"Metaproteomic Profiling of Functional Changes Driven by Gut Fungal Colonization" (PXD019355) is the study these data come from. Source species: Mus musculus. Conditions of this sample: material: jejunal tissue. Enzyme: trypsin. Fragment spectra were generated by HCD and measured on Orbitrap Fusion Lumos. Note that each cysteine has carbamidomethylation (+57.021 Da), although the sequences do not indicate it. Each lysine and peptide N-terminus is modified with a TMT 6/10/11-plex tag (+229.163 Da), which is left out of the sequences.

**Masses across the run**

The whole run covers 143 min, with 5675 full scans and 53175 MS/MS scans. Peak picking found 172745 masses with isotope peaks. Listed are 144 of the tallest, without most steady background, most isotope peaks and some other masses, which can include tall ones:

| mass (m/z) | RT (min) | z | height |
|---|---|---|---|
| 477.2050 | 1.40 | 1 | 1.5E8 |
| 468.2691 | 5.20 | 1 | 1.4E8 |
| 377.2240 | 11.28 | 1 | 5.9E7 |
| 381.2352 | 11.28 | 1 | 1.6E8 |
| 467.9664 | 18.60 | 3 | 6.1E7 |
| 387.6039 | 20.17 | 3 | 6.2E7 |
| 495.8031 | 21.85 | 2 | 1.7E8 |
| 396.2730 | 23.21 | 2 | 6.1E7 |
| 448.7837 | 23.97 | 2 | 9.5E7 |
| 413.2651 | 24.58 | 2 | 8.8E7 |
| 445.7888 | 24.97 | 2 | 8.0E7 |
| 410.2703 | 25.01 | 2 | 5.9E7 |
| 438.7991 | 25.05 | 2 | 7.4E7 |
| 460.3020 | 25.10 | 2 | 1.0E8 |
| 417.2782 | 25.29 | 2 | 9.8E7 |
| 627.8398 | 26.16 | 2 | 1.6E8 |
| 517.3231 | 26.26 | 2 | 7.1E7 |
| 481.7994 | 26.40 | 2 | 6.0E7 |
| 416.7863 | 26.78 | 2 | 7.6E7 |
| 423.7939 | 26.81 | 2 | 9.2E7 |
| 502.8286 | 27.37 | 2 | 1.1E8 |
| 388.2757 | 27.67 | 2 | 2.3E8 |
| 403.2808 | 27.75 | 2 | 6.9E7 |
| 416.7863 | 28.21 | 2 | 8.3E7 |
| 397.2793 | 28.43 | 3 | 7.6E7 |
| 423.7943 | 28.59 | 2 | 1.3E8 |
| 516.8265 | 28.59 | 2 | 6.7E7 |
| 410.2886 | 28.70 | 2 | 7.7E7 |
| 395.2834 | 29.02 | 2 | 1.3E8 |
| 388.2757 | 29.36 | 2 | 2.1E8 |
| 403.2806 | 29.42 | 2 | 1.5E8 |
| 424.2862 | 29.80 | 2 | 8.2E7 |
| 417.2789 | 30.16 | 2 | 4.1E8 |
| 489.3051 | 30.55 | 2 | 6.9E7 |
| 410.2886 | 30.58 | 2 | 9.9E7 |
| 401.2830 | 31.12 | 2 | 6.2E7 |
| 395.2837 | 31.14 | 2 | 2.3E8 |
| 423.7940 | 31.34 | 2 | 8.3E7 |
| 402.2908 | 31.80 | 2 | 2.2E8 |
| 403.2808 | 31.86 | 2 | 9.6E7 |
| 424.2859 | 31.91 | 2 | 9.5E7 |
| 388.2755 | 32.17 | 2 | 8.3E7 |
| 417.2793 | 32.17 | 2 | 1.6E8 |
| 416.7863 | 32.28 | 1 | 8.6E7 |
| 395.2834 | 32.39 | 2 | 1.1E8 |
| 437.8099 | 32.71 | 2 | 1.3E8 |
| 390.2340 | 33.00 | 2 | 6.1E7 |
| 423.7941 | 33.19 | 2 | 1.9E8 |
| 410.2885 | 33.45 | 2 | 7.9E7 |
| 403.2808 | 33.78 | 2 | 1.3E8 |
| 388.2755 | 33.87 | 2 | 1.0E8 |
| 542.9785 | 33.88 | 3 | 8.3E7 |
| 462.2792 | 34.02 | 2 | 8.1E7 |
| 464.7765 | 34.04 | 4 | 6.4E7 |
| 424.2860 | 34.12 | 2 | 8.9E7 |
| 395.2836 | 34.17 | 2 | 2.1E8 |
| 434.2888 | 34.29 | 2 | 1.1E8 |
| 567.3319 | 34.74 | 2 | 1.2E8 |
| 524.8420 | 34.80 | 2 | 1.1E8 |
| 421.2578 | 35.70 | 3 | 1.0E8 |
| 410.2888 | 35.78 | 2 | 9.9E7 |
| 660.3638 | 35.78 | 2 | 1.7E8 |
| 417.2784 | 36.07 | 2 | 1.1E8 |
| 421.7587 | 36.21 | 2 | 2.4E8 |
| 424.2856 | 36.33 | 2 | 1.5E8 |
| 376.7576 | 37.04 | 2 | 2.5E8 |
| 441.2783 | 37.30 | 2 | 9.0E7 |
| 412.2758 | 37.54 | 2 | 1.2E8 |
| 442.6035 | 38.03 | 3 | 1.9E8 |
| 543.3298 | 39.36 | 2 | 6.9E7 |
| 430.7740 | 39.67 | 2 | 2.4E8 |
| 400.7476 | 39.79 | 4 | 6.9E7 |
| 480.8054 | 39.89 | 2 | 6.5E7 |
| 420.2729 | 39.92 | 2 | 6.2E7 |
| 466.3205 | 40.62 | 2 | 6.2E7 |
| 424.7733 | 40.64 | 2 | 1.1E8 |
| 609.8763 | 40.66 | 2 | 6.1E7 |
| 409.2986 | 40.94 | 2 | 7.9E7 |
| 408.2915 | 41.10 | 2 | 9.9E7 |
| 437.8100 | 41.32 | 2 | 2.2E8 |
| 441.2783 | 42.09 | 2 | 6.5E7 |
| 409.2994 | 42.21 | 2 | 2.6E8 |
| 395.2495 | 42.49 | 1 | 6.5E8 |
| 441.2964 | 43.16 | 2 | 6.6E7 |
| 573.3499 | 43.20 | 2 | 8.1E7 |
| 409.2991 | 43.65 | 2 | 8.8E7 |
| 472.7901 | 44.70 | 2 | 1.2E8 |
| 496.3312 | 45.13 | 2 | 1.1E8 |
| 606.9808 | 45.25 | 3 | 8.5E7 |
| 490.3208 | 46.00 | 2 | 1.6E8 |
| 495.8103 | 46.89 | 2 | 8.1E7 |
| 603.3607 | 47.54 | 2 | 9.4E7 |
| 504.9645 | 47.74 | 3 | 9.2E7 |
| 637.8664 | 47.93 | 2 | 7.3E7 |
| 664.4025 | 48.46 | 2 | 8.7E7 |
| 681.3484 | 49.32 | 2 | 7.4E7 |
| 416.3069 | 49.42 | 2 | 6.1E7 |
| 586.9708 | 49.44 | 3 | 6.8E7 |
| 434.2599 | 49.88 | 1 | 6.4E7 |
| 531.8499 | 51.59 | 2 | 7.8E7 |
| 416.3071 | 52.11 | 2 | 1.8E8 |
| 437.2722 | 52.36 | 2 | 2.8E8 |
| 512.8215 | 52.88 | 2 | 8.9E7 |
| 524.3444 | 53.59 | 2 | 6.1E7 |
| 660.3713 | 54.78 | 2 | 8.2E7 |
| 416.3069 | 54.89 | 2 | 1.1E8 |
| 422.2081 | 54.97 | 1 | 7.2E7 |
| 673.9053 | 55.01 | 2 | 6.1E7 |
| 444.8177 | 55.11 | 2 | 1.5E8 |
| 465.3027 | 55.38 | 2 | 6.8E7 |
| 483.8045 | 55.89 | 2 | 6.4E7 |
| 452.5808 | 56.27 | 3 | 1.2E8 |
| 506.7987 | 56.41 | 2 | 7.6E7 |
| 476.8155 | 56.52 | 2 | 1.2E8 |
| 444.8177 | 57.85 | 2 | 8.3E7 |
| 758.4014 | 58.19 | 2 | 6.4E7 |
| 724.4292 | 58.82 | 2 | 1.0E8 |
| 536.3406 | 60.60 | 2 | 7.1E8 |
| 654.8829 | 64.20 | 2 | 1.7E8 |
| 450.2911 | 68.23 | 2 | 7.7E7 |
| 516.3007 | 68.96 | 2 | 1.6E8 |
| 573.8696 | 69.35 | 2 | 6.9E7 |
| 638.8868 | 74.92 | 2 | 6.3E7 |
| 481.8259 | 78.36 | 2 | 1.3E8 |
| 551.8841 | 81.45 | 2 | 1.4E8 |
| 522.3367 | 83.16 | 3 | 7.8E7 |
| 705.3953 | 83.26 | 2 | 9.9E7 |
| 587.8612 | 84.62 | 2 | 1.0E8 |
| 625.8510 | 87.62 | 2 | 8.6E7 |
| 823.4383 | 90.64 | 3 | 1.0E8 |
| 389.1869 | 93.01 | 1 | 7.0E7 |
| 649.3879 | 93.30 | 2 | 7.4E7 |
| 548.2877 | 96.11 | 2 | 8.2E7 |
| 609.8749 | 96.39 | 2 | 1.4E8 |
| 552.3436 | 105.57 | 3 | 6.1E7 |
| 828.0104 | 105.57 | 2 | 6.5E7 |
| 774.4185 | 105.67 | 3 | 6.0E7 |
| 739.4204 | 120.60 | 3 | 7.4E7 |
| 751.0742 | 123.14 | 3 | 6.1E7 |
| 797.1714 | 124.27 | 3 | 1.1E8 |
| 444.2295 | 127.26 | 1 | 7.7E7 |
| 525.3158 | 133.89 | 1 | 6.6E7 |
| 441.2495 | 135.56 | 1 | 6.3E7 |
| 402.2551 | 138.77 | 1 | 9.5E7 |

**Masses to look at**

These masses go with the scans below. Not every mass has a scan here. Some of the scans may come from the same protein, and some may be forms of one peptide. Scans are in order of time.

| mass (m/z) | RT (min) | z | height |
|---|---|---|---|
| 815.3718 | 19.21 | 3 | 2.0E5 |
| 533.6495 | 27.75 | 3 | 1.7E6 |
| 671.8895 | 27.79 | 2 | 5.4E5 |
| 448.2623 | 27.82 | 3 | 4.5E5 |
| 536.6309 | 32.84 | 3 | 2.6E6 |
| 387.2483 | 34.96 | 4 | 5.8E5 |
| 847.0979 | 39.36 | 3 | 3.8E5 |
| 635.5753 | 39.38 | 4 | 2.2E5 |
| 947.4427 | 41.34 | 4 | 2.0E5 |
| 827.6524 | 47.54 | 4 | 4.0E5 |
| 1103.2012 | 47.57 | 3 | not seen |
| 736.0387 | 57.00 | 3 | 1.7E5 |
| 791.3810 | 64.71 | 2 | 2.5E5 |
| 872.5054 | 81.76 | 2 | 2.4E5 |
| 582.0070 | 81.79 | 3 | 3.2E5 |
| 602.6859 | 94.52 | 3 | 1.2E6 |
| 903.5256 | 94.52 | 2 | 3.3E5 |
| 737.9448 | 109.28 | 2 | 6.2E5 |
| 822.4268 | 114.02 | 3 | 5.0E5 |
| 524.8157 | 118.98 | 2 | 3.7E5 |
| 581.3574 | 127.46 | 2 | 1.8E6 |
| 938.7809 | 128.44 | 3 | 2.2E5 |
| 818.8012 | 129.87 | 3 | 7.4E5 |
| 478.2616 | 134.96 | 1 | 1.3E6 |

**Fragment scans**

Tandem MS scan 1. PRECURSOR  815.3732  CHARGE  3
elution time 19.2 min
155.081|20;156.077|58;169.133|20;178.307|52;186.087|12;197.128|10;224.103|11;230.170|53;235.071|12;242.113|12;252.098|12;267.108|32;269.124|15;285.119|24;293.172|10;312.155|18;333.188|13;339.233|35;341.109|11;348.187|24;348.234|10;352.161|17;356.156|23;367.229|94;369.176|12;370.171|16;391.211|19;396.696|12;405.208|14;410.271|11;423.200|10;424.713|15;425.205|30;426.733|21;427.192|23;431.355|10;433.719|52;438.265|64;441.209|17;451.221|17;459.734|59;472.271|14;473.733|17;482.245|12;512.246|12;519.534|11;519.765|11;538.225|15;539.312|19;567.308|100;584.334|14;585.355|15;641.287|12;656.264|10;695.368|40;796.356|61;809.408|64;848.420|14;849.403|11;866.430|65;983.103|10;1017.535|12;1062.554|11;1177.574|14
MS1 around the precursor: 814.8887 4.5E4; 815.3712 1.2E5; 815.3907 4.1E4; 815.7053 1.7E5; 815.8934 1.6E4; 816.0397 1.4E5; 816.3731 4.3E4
Identified fragments: 567.31 = b3, 367.23 = b1, 866.43 = b6, 438.27 = b2, 809.41 = b5, 796.36 = y8, 156.08 = y1, 230.17 = whole tag, 433.72 = b6++, 695.37 = b4, 339.23 = a1, 267.11 = y2-H2O, 425.21 = b6-NH3++, 348.19 = b4++, 285.12 = y2, 356.16 = y3, 427.19 = y4, 169.13 = int. PV-CO, 155.08 = int. GP, 539.31 = a3, 312.16 = int. PVD, 473.73 = b7-NH3++, 441.21 = int. PGSQA, 370.17 = int. PGSQ, 538.23 = y5-NH3, 424.71 = b6-H2O++, 269.12 = y5-H2O++, 405.21 = b5++, 848.42 = b6-H2O, 1177.57 = b9, 396.70 = b5-NH3++, 512.25 = int. PGSQAA, 482.25 = b7++, 186.09 = int. GQ, 242.11 = int. PGS, 369.18 = int. GPVD, 224.10 = int. PGS-H2O, 1062.55 = b8, 410.27 = a2, 849.40 = b6-NH3, 197.13 = int. PV
Hits:
- HAEQNGPVDGQGDNPGSQAAEH, 0.99
From: Heat shock 70 kDa protein 4 (Hspa4, Q61316)

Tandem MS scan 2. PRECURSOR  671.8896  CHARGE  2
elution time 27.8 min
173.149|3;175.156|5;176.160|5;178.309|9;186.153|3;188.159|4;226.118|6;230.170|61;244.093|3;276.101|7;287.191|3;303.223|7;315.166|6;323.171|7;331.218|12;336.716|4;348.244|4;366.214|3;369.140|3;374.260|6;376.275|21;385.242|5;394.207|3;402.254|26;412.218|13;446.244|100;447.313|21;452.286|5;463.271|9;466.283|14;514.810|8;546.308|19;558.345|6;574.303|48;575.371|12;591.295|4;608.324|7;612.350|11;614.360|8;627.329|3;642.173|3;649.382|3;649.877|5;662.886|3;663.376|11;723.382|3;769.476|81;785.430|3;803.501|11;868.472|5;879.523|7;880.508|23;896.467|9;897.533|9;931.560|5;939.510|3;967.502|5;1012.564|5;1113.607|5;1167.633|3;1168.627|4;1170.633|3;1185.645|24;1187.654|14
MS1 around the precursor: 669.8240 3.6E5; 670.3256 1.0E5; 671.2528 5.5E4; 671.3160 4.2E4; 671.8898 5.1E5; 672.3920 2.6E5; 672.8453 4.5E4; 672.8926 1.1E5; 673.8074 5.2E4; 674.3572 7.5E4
Identified fragments: 446.24 = b2, 769.48 = y5, 230.17 = whole tag, 574.30 = b3, 880.51 = y6-NH3, 376.28 = y1, 447.31 = y2, 546.31 = a3, 331.22 = b1, 575.37 = y3, 663.38 = precursor-NH3++, 897.53 = y6, 896.47 = b6, 303.22 = a1, 323.17 = int. QPP, 226.12 = int. QP, 558.35 = y3-NH3, 385.24 = y5++, 1012.56 = y7, 868.47 = a6, 967.50 = b7, 336.72 = y4++, 662.89 = precursor-H2O++, 244.09 = int. DQ, 394.21 = int. PPQA, 939.51 = a7
Hits:
- TDQPPQAK, 0.99
From: Heat shock 70 kDa protein 4 (Hspa4, Q61316)

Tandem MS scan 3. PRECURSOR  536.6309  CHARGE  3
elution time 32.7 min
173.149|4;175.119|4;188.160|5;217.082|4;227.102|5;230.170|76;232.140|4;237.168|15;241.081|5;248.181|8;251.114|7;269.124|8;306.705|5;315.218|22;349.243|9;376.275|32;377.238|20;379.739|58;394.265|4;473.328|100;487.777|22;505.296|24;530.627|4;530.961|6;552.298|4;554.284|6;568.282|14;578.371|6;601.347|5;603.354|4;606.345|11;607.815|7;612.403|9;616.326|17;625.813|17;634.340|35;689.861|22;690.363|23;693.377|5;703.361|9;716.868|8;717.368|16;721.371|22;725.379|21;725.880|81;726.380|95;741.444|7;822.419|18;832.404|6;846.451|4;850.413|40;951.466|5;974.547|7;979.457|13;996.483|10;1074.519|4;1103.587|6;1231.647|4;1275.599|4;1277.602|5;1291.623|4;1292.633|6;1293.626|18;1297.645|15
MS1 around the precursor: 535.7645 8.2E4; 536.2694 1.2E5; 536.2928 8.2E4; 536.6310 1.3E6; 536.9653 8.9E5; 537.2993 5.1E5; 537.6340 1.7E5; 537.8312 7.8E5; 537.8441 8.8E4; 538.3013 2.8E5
Identified fragments: 473.33 = y2, 230.17 = whole tag, 379.74 = y4++, 850.41 = b5, 634.34 = b3, 376.28 = y1, 505.30 = b2, 721.37 = b4, 487.78 = y6++, 315.22 = y3++, 377.24 = b1, 822.42 = a5, 616.33 = y8++, 237.17 = y2++, 568.28 = b7++, 979.46 = b6, 606.35 = a3, 703.36 = b4-H2O, 612.40 = y3-NH3, 349.24 = a1, 741.44 = y4-NH3, 974.55 = y6, 530.96 = precursor-NH3+++, 1103.59 = y7, 832.40 = b5-H2O, 951.47 = a6, 306.71 = y3-NH3++, 693.38 = a4, 1231.65 = y8, 530.63 = precursor-H2O+++, 217.08 = int. ES, 552.30 = y7++
Hits:
- FQESEERPK, 0.99
From: Heat shock 70 kDa protein 4 (Hspa4, Q61316)

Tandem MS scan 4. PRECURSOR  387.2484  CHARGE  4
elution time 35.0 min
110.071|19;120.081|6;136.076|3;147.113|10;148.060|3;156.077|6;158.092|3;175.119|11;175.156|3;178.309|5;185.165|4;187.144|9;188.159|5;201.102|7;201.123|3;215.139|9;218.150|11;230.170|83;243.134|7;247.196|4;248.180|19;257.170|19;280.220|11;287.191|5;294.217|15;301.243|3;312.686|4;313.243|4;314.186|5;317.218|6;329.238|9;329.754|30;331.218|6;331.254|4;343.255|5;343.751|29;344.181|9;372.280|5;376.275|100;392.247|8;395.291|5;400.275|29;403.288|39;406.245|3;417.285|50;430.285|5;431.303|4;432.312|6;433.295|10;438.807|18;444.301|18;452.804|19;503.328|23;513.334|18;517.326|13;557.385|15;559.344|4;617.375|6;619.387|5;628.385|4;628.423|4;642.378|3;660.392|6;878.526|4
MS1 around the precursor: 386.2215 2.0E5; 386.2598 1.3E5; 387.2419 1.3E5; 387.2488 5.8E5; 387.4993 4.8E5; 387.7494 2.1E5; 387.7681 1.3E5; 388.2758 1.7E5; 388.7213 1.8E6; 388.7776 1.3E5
Identified fragments: 376.28 = y1, 230.17 = whole tag, 417.29 = b3++, 343.75 = b2++, 110.07 = immonium H, 257.17 = y2++, 452.80 = b4++, 513.33 = y2, 294.22 = b1++, 517.33 = b5++, 120.08 = immonium F, 312.69 = y3-H2O++, 642.38 = y3
Hits:
- KVFAEHK, 0.99
From: Anterior gradient protein 2 homolog (Agr2, O88312) (or a close relative)

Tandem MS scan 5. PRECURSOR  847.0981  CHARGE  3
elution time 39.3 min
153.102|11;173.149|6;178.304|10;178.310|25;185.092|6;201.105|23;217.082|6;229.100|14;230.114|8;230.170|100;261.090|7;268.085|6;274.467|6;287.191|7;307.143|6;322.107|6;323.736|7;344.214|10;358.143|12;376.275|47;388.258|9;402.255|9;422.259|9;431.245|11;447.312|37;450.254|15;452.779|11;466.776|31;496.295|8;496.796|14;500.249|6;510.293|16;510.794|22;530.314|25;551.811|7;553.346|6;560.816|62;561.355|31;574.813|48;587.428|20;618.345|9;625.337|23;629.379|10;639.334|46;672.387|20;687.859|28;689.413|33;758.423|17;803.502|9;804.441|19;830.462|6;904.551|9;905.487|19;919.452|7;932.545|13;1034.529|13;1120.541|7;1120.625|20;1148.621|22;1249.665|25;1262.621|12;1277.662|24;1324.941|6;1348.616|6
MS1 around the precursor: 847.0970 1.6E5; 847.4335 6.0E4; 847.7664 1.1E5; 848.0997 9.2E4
Identified fragments: 230.17 = whole tag, 574.81 = b6++, 376.28 = y1, 639.33 = b7++, 447.31 = y2, 689.41 = y4, 561.36 = y3, 466.78 = b4++, 687.86 = b8++, 1249.67 = a7, 1277.66 = b7, 201.11 = int. PM-CO, 1148.62 = b6, 1120.63 = a6, 672.39 = y4-NH3, 587.43 = b1, 804.44 = y5, 905.49 = y6, 510.29 = b5++, 229.10 = int. PM, 932.55 = b4, 1034.53 = y7, 358.14 = int. EPM, 1262.62 = y9, 803.50 = b3, 904.55 = a4, 402.26 = b3++, 261.09 = int. ME, 217.08 = int. SE
Hits:
- KSEESEEPMETDQNAK, 0.99
From: Heat shock 70 kDa protein 4 (Hspa4, Q61316)

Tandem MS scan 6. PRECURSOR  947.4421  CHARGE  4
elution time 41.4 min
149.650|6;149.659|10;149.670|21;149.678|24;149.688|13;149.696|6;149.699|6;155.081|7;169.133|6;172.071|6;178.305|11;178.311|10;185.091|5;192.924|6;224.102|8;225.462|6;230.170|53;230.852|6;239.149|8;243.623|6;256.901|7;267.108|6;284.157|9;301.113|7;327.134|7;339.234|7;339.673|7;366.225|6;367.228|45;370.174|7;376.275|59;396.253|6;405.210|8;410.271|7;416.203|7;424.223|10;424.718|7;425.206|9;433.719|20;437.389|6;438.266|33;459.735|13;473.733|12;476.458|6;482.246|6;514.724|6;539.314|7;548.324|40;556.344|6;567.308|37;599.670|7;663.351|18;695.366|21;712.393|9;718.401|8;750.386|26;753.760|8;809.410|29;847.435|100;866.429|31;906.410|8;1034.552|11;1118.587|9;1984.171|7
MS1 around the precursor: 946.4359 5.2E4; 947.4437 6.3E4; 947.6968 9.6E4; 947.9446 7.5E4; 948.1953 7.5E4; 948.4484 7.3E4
Relative to scan 1, the neutral mass is about 1342.64 Da heavier. Recurring here: scan 1's b2, b3, b4, b5, b5++, b6, b6++ and b7++.
Identified fragments: 847.44 = y6, 376.28 = y1, 230.17 = whole tag, 367.23 = b1, 548.32 = y3, 567.31 = b3, 438.27 = b2, 866.43 = b6, 809.41 = b5, 750.39 = y5, 695.37 = b4, 433.72 = b6++, 663.35 = y4, 473.73 = b7-NH3++, 424.22 = y6++, 1118.59 = y9, 425.21 = b6-NH3++, 284.16 = b3++, 405.21 = b5++, 424.72 = b6-H2O++, 339.23 = a1, 539.31 = a3, 410.27 = a2, 339.67 = b4-NH3++, 370.17 = int. PGSQ, 301.11 = int. DGQ, 155.08 = int. GP, 482.25 = b7++, 172.07 = int. NG, 267.11 = int. EH, 185.09 = int. PS
Hits:
- HAEQNGPVDGQGDNPGSQAAEHGADTAVPSDGDK, 0.90
From: Heat shock 70 kDa protein 4 (Hspa4, Q61316)

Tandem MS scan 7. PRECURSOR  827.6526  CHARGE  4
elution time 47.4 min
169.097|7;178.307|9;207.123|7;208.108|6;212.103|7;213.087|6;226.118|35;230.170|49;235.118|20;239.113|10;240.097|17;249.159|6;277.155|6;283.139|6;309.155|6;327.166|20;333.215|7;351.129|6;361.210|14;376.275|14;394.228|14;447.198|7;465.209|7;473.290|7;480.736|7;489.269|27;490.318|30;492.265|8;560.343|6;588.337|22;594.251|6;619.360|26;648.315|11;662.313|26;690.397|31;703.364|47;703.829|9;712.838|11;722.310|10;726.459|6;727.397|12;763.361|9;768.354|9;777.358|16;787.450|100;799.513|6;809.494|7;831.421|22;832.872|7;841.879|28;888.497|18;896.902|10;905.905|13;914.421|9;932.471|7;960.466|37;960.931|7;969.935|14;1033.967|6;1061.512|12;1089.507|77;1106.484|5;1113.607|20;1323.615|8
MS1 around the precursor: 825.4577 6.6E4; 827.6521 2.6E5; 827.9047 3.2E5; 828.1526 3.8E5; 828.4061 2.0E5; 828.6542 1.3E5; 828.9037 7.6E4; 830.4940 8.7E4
Identified fragments: 787.45 = y5, 1089.51 = b7, 230.17 = whole tag, 703.36 = b4, 960.47 = b6, 226.12 = int. QP, 690.40 = y4, 490.32 = y2, 841.88 = b12++, 489.27 = b2, 662.31 = b9++, 619.36 = y3, 831.42 = b5, 588.34 = b3, 327.17 = int. PQT, 1113.61 = y8, 235.12 = int. PH, 888.50 = y6, 777.36 = b11++, 969.94 = b14++, 394.23 = y5++, 361.21 = b1, 376.28 = y1, 905.91 = b13++, 1061.51 = y16++, 712.84 = b10++, 896.90 = b13-H2O++, 722.31 = int. PHTEEQ, 239.11 = int. HT, 703.83 = b10-H2O++, 768.35 = b11-H2O++, 1323.62 = b9, 333.22 = a1, 207.12 = int. PH-CO, 960.93 = b14-H2O++, 832.87 = b12-H2O++, 465.21 = int. EPHT, 932.47 = a6, 169.10 = int. PA, 473.29 = y2-NH3, 1033.97 = b15++, 560.34 = a3, 594.25 = int. PHTEE, 309.16 = int. PQT-H2O
Hits:
- MQVDQEEPHTEEQQQQPQTPAENK, 0.99
From: Heat shock 70 kDa protein 4 (Hspa4, Q61316)

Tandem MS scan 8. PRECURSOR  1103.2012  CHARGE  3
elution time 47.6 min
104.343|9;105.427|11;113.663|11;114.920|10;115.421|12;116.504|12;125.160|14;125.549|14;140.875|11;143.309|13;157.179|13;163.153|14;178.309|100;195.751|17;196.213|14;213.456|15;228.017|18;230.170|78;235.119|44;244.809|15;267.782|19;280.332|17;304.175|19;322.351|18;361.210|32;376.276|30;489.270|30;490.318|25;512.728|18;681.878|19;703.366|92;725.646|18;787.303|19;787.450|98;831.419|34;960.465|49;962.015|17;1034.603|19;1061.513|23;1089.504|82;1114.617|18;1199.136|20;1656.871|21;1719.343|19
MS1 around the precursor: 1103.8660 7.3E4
Same neutral mass as scan 7, at another charge and at about the same time. Shared peaks include that scan's b4, b5, b6, b7, y1, y2, y5 and y16++.
Identified fragments: 787.45 = y5, 703.37 = b4, 1089.50 = b7, 230.17 = whole tag, 960.47 = b6, 235.12 = int. PH, 831.42 = b5, 361.21 = b1, 376.28 = y1, 489.27 = b2, 490.32 = y2, 1061.51 = y16++
Hits:
- MQVDQEEPHTEEQQQQPQTPAENK, 0.90
From: Heat shock 70 kDa protein 4 (Hspa4, Q61316)

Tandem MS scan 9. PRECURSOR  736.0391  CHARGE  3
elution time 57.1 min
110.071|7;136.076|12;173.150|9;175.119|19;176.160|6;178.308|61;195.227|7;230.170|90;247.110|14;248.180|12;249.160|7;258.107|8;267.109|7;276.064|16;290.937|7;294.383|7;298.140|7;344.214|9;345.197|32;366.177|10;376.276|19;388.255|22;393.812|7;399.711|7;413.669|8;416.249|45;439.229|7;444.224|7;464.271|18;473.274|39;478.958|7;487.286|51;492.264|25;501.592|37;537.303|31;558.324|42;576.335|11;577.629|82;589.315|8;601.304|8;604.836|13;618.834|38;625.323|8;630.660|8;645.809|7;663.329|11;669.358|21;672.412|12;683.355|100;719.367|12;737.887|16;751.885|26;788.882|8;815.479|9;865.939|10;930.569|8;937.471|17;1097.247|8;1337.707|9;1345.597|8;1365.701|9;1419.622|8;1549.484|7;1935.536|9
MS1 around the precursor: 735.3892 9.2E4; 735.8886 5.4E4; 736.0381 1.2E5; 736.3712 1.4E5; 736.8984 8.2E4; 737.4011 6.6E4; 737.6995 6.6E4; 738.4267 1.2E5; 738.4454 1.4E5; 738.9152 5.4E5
Identified fragments: 683.36 = b7++, 230.17 = whole tag, 473.27 = b4++, 618.83 = b6++, 537.30 = b5++, 751.89 = b8++, 464.27 = b4-H2O++, 136.08 = immonium Y, 366.18 = int. HLD, 865.94 = b10++, 1365.70 = b7, 1337.71 = a7, 344.21 = b1, 258.11 = int. DAA, 110.07 = immonium H
Hits:
- NKEDQYEHLDAADVT, 0.99
From: Heat shock 70 kDa protein 4 (Hspa4, Q61316)

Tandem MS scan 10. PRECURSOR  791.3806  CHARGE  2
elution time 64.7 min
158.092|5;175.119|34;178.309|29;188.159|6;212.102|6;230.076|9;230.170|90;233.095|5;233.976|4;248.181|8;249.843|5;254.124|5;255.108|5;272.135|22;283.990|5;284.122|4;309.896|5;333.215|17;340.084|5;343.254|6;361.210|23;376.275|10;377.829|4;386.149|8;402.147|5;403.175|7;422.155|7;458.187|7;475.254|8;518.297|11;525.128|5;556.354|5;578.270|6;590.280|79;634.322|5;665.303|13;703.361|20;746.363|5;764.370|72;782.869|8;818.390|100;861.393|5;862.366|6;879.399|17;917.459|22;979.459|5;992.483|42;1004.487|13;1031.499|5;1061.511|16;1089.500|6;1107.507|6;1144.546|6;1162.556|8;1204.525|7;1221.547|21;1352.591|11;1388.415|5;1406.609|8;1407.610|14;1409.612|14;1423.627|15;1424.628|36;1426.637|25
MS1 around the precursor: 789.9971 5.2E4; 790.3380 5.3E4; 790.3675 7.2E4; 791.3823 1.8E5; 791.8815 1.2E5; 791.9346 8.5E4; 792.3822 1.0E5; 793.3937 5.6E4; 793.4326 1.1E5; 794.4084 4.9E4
Identified fragments: 818.39 = b5, 230.17 = whole tag, 590.28 = b3, 764.37 = y7, 992.48 = y9, 175.12 = y1, 361.21 = b1, 272.14 = y2-NH3, 917.46 = b6, 1221.55 = y11, 703.36 = b4, 333.22 = a1, 879.40 = y8, 1061.51 = b8, 1004.49 = b7, 665.30 = y6, 230.08 = int. ND, 1162.56 = b9, 475.25 = b2, 782.87 = precursor-NH3++, 403.18 = y3-NH3, 1204.53 = y11-NH3, 458.19 = int. NDID, 1107.51 = y10, 862.37 = y8-NH3, 1144.55 = b9-H2O, 1089.50 = y10-H2O, 578.27 = y5, 746.36 = y7-H2O, 861.39 = y8-H2O, 158.09 = y1-NH3, 233.10 = int. TM
Hits:
- MNDIDVSGTMNR, 0.99
From: Heat shock 70 kDa protein 4 (Hspa4, Q61316)

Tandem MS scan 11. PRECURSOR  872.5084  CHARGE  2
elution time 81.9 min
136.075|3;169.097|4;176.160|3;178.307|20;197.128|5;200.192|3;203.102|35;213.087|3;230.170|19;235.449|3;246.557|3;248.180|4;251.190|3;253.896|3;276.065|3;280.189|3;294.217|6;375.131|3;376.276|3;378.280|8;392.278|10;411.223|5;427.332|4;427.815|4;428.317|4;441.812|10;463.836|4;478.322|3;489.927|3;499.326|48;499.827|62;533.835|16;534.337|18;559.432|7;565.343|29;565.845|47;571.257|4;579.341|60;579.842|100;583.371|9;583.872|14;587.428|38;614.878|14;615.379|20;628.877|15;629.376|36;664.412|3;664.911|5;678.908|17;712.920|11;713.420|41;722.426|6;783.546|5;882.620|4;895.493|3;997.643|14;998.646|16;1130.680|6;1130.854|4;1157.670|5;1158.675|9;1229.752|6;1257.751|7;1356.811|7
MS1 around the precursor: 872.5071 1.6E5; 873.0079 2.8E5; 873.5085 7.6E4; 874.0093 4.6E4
Identified fragments: 579.34 = b6++, 587.43 = b1, 203.10 = y2, 230.17 = whole tag, 998.65 = b5 isotope, 628.88 = b7++, 997.64 = b5, 712.92 = b9-H2O++, 559.43 = a1, 1157.67 = b6, 411.22 = int. PVVD, 783.55 = b3, 571.26 = int. PVVDC, 882.62 = b4, 375.13 = int. VDC
Hits:
- KPVVDCVVSVPS, 0.99
From: Heat shock 70 kDa protein 4 (Hspa4, Q61316)

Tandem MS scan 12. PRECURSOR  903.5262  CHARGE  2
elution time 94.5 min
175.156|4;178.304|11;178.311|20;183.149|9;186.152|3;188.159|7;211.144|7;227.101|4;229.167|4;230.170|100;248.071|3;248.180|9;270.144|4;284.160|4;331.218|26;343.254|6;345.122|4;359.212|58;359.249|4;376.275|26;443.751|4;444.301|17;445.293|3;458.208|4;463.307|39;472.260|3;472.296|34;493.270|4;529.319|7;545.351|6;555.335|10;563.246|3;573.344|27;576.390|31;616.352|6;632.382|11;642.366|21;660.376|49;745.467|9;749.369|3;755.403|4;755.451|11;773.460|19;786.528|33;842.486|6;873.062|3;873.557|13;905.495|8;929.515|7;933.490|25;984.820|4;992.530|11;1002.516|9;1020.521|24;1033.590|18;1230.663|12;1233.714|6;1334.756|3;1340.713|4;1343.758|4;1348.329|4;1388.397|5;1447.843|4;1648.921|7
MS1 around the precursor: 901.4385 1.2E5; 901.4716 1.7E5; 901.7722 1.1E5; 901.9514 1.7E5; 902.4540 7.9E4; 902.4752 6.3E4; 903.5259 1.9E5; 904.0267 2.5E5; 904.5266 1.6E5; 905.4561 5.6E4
Identified fragments: 230.17 = whole tag, 359.21 = b1, 660.38 = b4, 463.31 = y2, 472.30 = b2, 786.53 = y5, 576.39 = y3, 573.34 = b3, 376.28 = y1, 331.22 = a1, 933.49 = b6, 1020.52 = b7, 642.37 = b4-H2O, 773.46 = b5, 1033.59 = y7, 444.30 = a2, 873.56 = y6, 1230.66 = b9, 755.45 = b5-H2O, 632.38 = a4, 992.53 = a7, 555.34 = b3-H2O, 1002.52 = b7-H2O, 183.15 = int. PI-CO, 745.47 = a5, 905.50 = a6, 211.14 = int. PI, 545.35 = a3, 1233.71 = y9, 458.21 = int. ICSP, 345.12 = int. CSP, 359.25 = y1-NH3, 1447.84 = y11, 1334.76 = y10, 445.29 = y2-H2O, 248.07 = int. CS
Hits:
- ELTSICSPIISK, 0.99
From: Heat shock 70 kDa protein 4 (Hspa4, Q61316)

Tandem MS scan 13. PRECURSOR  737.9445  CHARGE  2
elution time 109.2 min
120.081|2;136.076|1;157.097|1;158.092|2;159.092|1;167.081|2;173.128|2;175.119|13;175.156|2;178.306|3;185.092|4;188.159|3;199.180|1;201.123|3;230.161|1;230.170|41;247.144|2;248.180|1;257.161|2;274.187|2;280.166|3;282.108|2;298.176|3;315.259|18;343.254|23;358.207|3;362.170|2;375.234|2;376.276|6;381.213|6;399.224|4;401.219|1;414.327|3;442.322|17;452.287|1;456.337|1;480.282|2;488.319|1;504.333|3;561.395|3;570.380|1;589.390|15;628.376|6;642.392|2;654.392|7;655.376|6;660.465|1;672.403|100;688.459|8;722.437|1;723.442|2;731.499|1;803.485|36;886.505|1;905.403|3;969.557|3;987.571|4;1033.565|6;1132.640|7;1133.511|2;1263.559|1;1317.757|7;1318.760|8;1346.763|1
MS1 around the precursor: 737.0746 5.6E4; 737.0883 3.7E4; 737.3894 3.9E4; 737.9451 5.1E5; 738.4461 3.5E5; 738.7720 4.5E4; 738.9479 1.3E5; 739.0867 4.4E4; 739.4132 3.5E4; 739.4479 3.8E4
Identified fragments: 672.40 = y6, 230.17 = whole tag, 803.49 = b5, 343.25 = b1, 315.26 = a1, 442.32 = b2, 589.39 = b3, 175.12 = y1, 688.46 = b4, 1132.64 = y10, 654.39 = y6-H2O, 655.38 = y6-NH3, 1033.57 = y9, 987.57 = b7, 399.22 = int. PSLT, 185.09 = int. PS, 280.17 = int. PSL-H2O, 298.18 = int. PSL, 358.21 = y3-NH3, 561.40 = a3, 201.12 = int. SL, 414.33 = a2, 969.56 = b7-H2O, 173.13 = int. SL-CO, 247.14 = int. VF, 120.08 = immonium F, 375.23 = y3, 274.19 = y2, 257.16 = y2-NH3, 158.09 = y1-NH3, 362.17 = int. FVD, 167.08 = int. PS-H2O, 886.51 = y8, 488.32 = y4, 660.47 = a4, 157.10 = int. PS-CO
Hits:
- IVFVDPSLTVR, 0.99
From: Anterior gradient protein 2 homolog (Agr2, O88312)

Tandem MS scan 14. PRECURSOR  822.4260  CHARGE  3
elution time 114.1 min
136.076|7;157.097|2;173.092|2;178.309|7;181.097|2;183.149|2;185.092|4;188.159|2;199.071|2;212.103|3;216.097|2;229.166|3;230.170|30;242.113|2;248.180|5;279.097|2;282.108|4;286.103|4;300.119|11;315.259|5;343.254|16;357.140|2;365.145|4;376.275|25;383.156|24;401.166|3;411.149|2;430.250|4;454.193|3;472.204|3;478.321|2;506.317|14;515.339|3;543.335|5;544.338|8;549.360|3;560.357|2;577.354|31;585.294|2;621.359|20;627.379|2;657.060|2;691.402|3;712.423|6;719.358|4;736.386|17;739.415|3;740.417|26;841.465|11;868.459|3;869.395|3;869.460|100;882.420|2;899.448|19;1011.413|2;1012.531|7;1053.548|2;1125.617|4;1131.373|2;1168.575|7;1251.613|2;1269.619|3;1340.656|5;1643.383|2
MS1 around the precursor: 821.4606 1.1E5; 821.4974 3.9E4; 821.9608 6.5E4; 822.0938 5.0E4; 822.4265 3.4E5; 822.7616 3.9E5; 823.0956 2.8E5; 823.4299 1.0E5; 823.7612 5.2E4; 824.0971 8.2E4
Identified fragments: 869.46 = b5, 577.35 = b3, 230.17 = whole tag, 740.42 = b4, 376.28 = y1, 621.36 = y3, 899.45 = y5, 736.39 = y4, 343.25 = b1, 506.32 = b2, 300.12 = int. PSD, 841.47 = a5, 136.08 = immonium Y, 1168.58 = b8, 1012.53 = y6, 712.42 = a4, 315.26 = a1, 1340.66 = b10, 282.11 = int. PSD-H2O, 719.36 = y4-NH3, 1125.62 = y7, 185.09 = int. PS, 549.36 = a3, 401.17 = int. PSDT, 472.20 = int. PSDTA, 1269.62 = b9, 1053.55 = b7, 1251.61 = b9-H2O, 157.10 = int. PS-CO, 882.42 = y5-NH3, 173.09 = int. TA, 279.10 = int. YD, 478.32 = a2
Hits:
- LYAYEPSDTALLYDNMK, 0.99
From: Anterior gradient protein 2 homolog (Agr2, O88312)

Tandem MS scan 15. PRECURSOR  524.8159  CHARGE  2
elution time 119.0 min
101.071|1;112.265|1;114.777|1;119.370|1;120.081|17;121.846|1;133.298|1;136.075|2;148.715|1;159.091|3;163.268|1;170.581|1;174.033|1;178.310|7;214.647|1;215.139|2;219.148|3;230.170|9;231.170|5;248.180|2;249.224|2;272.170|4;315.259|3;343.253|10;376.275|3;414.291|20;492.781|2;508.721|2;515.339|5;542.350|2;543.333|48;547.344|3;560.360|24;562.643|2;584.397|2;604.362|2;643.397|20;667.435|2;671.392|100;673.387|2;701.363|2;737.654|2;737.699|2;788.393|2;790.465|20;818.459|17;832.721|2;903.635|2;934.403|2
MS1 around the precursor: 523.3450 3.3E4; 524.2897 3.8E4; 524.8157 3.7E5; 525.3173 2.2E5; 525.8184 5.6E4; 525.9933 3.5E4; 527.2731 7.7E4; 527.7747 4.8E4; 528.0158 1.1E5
Identified fragments: 671.39 = b4, 543.33 = b3, 414.29 = b2, 643.40 = a4, 790.47 = a5, 120.08 = immonium F, 818.46 = b5, 343.25 = b1, 230.17 = whole tag, 515.34 = a3, 231.17 = y2, 315.26 = a1, 101.07 = immonium Q
Hits:
- LAEQFVL, 0.90
From: Anterior gradient protein 2 homolog (Agr2, O88312)

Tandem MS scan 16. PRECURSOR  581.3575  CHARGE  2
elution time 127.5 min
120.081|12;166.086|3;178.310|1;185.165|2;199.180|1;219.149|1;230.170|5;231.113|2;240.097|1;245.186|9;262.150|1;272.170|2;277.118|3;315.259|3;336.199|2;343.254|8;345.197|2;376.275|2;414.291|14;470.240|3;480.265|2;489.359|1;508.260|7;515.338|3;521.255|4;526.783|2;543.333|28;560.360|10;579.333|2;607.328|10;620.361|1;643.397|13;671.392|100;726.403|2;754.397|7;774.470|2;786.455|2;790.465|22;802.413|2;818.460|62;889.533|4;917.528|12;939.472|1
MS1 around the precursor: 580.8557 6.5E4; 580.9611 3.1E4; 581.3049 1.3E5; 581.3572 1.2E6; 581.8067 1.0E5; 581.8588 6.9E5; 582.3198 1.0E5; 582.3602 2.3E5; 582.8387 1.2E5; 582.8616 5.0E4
Against scan 15, the neutral mass is about 113.08 Da heavier. Shared peaks include scan 15's b1, b2, b3, b4 and b5.
Identified fragments: 671.39 = b4, 818.46 = b5, 543.33 = b3, 790.47 = a5, 414.29 = b2, 643.40 = a4, 120.08 = immonium F, 917.53 = b6, 245.19 = y2, 343.25 = b1, 230.17 = whole tag, 889.53 = a6, 515.34 = a3, 315.26 = a1
Hits:
- LAEQFVLL, 0.99
From: Anterior gradient protein 2 homolog (Agr2, O88312)

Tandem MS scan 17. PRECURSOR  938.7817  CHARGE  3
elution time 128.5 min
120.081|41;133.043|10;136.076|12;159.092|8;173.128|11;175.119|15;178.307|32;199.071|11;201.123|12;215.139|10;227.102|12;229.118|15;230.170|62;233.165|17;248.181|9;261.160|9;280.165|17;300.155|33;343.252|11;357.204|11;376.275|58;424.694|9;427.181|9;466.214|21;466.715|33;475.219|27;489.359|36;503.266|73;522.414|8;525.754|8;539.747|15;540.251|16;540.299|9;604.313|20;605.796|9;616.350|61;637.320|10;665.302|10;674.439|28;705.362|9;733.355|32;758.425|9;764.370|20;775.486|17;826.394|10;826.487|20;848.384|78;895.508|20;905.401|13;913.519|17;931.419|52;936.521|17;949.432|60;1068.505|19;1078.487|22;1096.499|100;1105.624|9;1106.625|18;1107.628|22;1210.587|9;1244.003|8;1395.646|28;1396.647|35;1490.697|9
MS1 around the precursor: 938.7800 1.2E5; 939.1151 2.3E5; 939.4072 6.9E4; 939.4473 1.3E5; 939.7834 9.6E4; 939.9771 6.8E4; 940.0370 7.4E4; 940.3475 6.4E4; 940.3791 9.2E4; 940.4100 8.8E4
Relative to scan 10, this peptide measures about 1232.58 Da heavier. Shared peaks include scan 10's y1, y6 and y7.
Identified fragments: 503.27 = b3, 230.17 = whole tag, 616.35 = b4, 120.08 = immonium F, 895.51 = b7-H2O, 764.37 = y7, 826.49 = b6, 913.52 = b7, 175.12 = y1, 133.04 = immonium C(cam), 665.30 = y6
Hits:
- ASDLPLSIECFMNDIDVSGTMNR, 0.90
From: Heat shock 70 kDa protein 4 (Hspa4, Q61316)

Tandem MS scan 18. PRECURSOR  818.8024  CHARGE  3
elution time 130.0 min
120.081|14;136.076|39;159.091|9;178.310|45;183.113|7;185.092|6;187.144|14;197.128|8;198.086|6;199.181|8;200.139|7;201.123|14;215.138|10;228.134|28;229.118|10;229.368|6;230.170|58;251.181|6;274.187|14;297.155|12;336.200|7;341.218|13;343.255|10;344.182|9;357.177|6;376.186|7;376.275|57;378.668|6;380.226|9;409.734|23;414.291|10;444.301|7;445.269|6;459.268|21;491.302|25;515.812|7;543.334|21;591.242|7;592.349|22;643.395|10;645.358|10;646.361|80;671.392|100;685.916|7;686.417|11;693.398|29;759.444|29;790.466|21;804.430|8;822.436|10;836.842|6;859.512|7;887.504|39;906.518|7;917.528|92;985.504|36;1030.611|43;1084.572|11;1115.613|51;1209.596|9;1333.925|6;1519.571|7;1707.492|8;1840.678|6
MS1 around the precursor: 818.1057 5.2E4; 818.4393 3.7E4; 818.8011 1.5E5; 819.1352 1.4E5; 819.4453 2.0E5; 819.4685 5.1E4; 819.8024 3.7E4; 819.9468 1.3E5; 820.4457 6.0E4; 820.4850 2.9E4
Relative to scan 16, this peptide measures about 1292.68 Da heavier. Recurring here: that scan's b1, b2, b3, b4 and b6.
Identified fragments: 671.39 = b4, 917.53 = b6, 230.17 = whole tag, 376.28 = y1, 1030.61 = b7, 136.08 = immonium Y, 985.50 = y6, 693.40 = y4, 228.13 = int. LN, 491.30 = y2, 592.35 = y3, 543.33 = b3, 120.08 = immonium F, 341.22 = int. LLN, 1084.57 = y7, 643.40 = a4, 343.26 = b1, 414.29 = b2, 822.44 = y5, 804.43 = y5-H2O, 200.14 = int. LN-CO
Hits:
- LAEQFVLLNLVYETTDK, 0.99
From: Anterior gradient protein 2 homolog (Agr2, O88312)

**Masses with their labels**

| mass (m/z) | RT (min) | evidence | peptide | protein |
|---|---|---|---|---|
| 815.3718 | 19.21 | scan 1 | HAEQNGPVDGQGDNPGSQAAEH | Hspa4 |
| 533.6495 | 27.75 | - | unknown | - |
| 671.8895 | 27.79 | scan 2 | TDQPPQAK | Hspa4 |
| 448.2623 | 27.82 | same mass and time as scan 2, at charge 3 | TDQPPQAK | Hspa4 |
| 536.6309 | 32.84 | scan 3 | FQESEERPK | Hspa4 |
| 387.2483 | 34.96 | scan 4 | KVFAEHK | Agr2 (or a close relative) |
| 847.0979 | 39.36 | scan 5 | KSEESEEPMETDQNAK | Hspa4 |
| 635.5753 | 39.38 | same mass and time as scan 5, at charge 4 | KSEESEEPMETDQNAK | Hspa4 |
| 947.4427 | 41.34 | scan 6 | HAEQNGPVDGQGDNPGSQAAEHGADTAVPSDGDK | Hspa4 |
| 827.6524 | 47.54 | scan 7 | MQVDQEEPHTEEQQQQPQTPAENK | Hspa4 |
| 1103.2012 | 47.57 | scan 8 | MQVDQEEPHTEEQQQQPQTPAENK | Hspa4 |
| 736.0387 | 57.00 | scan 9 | NKEDQYEHLDAADVT | Hspa4 |
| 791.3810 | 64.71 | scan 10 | MNDIDVSGTMNR | Hspa4 |
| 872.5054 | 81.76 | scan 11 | KPVVDCVVSVPS | Hspa4 |
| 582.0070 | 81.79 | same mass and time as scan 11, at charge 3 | KPVVDCVVSVPS | Hspa4 |
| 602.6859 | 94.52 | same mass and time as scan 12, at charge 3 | ELTSICSPIISK | Hspa4 |
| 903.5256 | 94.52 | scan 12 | ELTSICSPIISK | Hspa4 |
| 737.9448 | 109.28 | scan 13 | IVFVDPSLTVR | Agr2 |
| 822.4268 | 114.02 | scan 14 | LYAYEPSDTALLYDNMK | Agr2 |
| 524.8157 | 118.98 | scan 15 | LAEQFVL | Agr2 |
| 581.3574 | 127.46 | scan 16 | LAEQFVLL | Agr2 |
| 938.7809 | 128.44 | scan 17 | ASDLPLSIECFMNDIDVSGTMNR | Hspa4 |
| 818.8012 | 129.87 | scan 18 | LAEQFVLLNLVYETTDK | Agr2 |
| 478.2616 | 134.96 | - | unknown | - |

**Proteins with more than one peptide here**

- Scans 1, 2, 3, 5, 6, 7, 8, 9, 10, 11, 12 and 17: 11 peptides of Heat shock 70 kDa protein 4 (Hspa4, Q61316). These scans cover residues 135-146, 281-303, 502-517, 522-545, 563-570, 690-698, 719-733, 775-786 and 800-833 of its 841 residues.
- Scans 4, 13, 14, 15, 16 and 18: 6 peptides of Anterior gradient protein 2 homolog (Agr2, O88312). These scans cover residues 89-95, 100-116, 128-138 and 149-165 of its 175 residues. 1 of the peptides could also come from a close relative.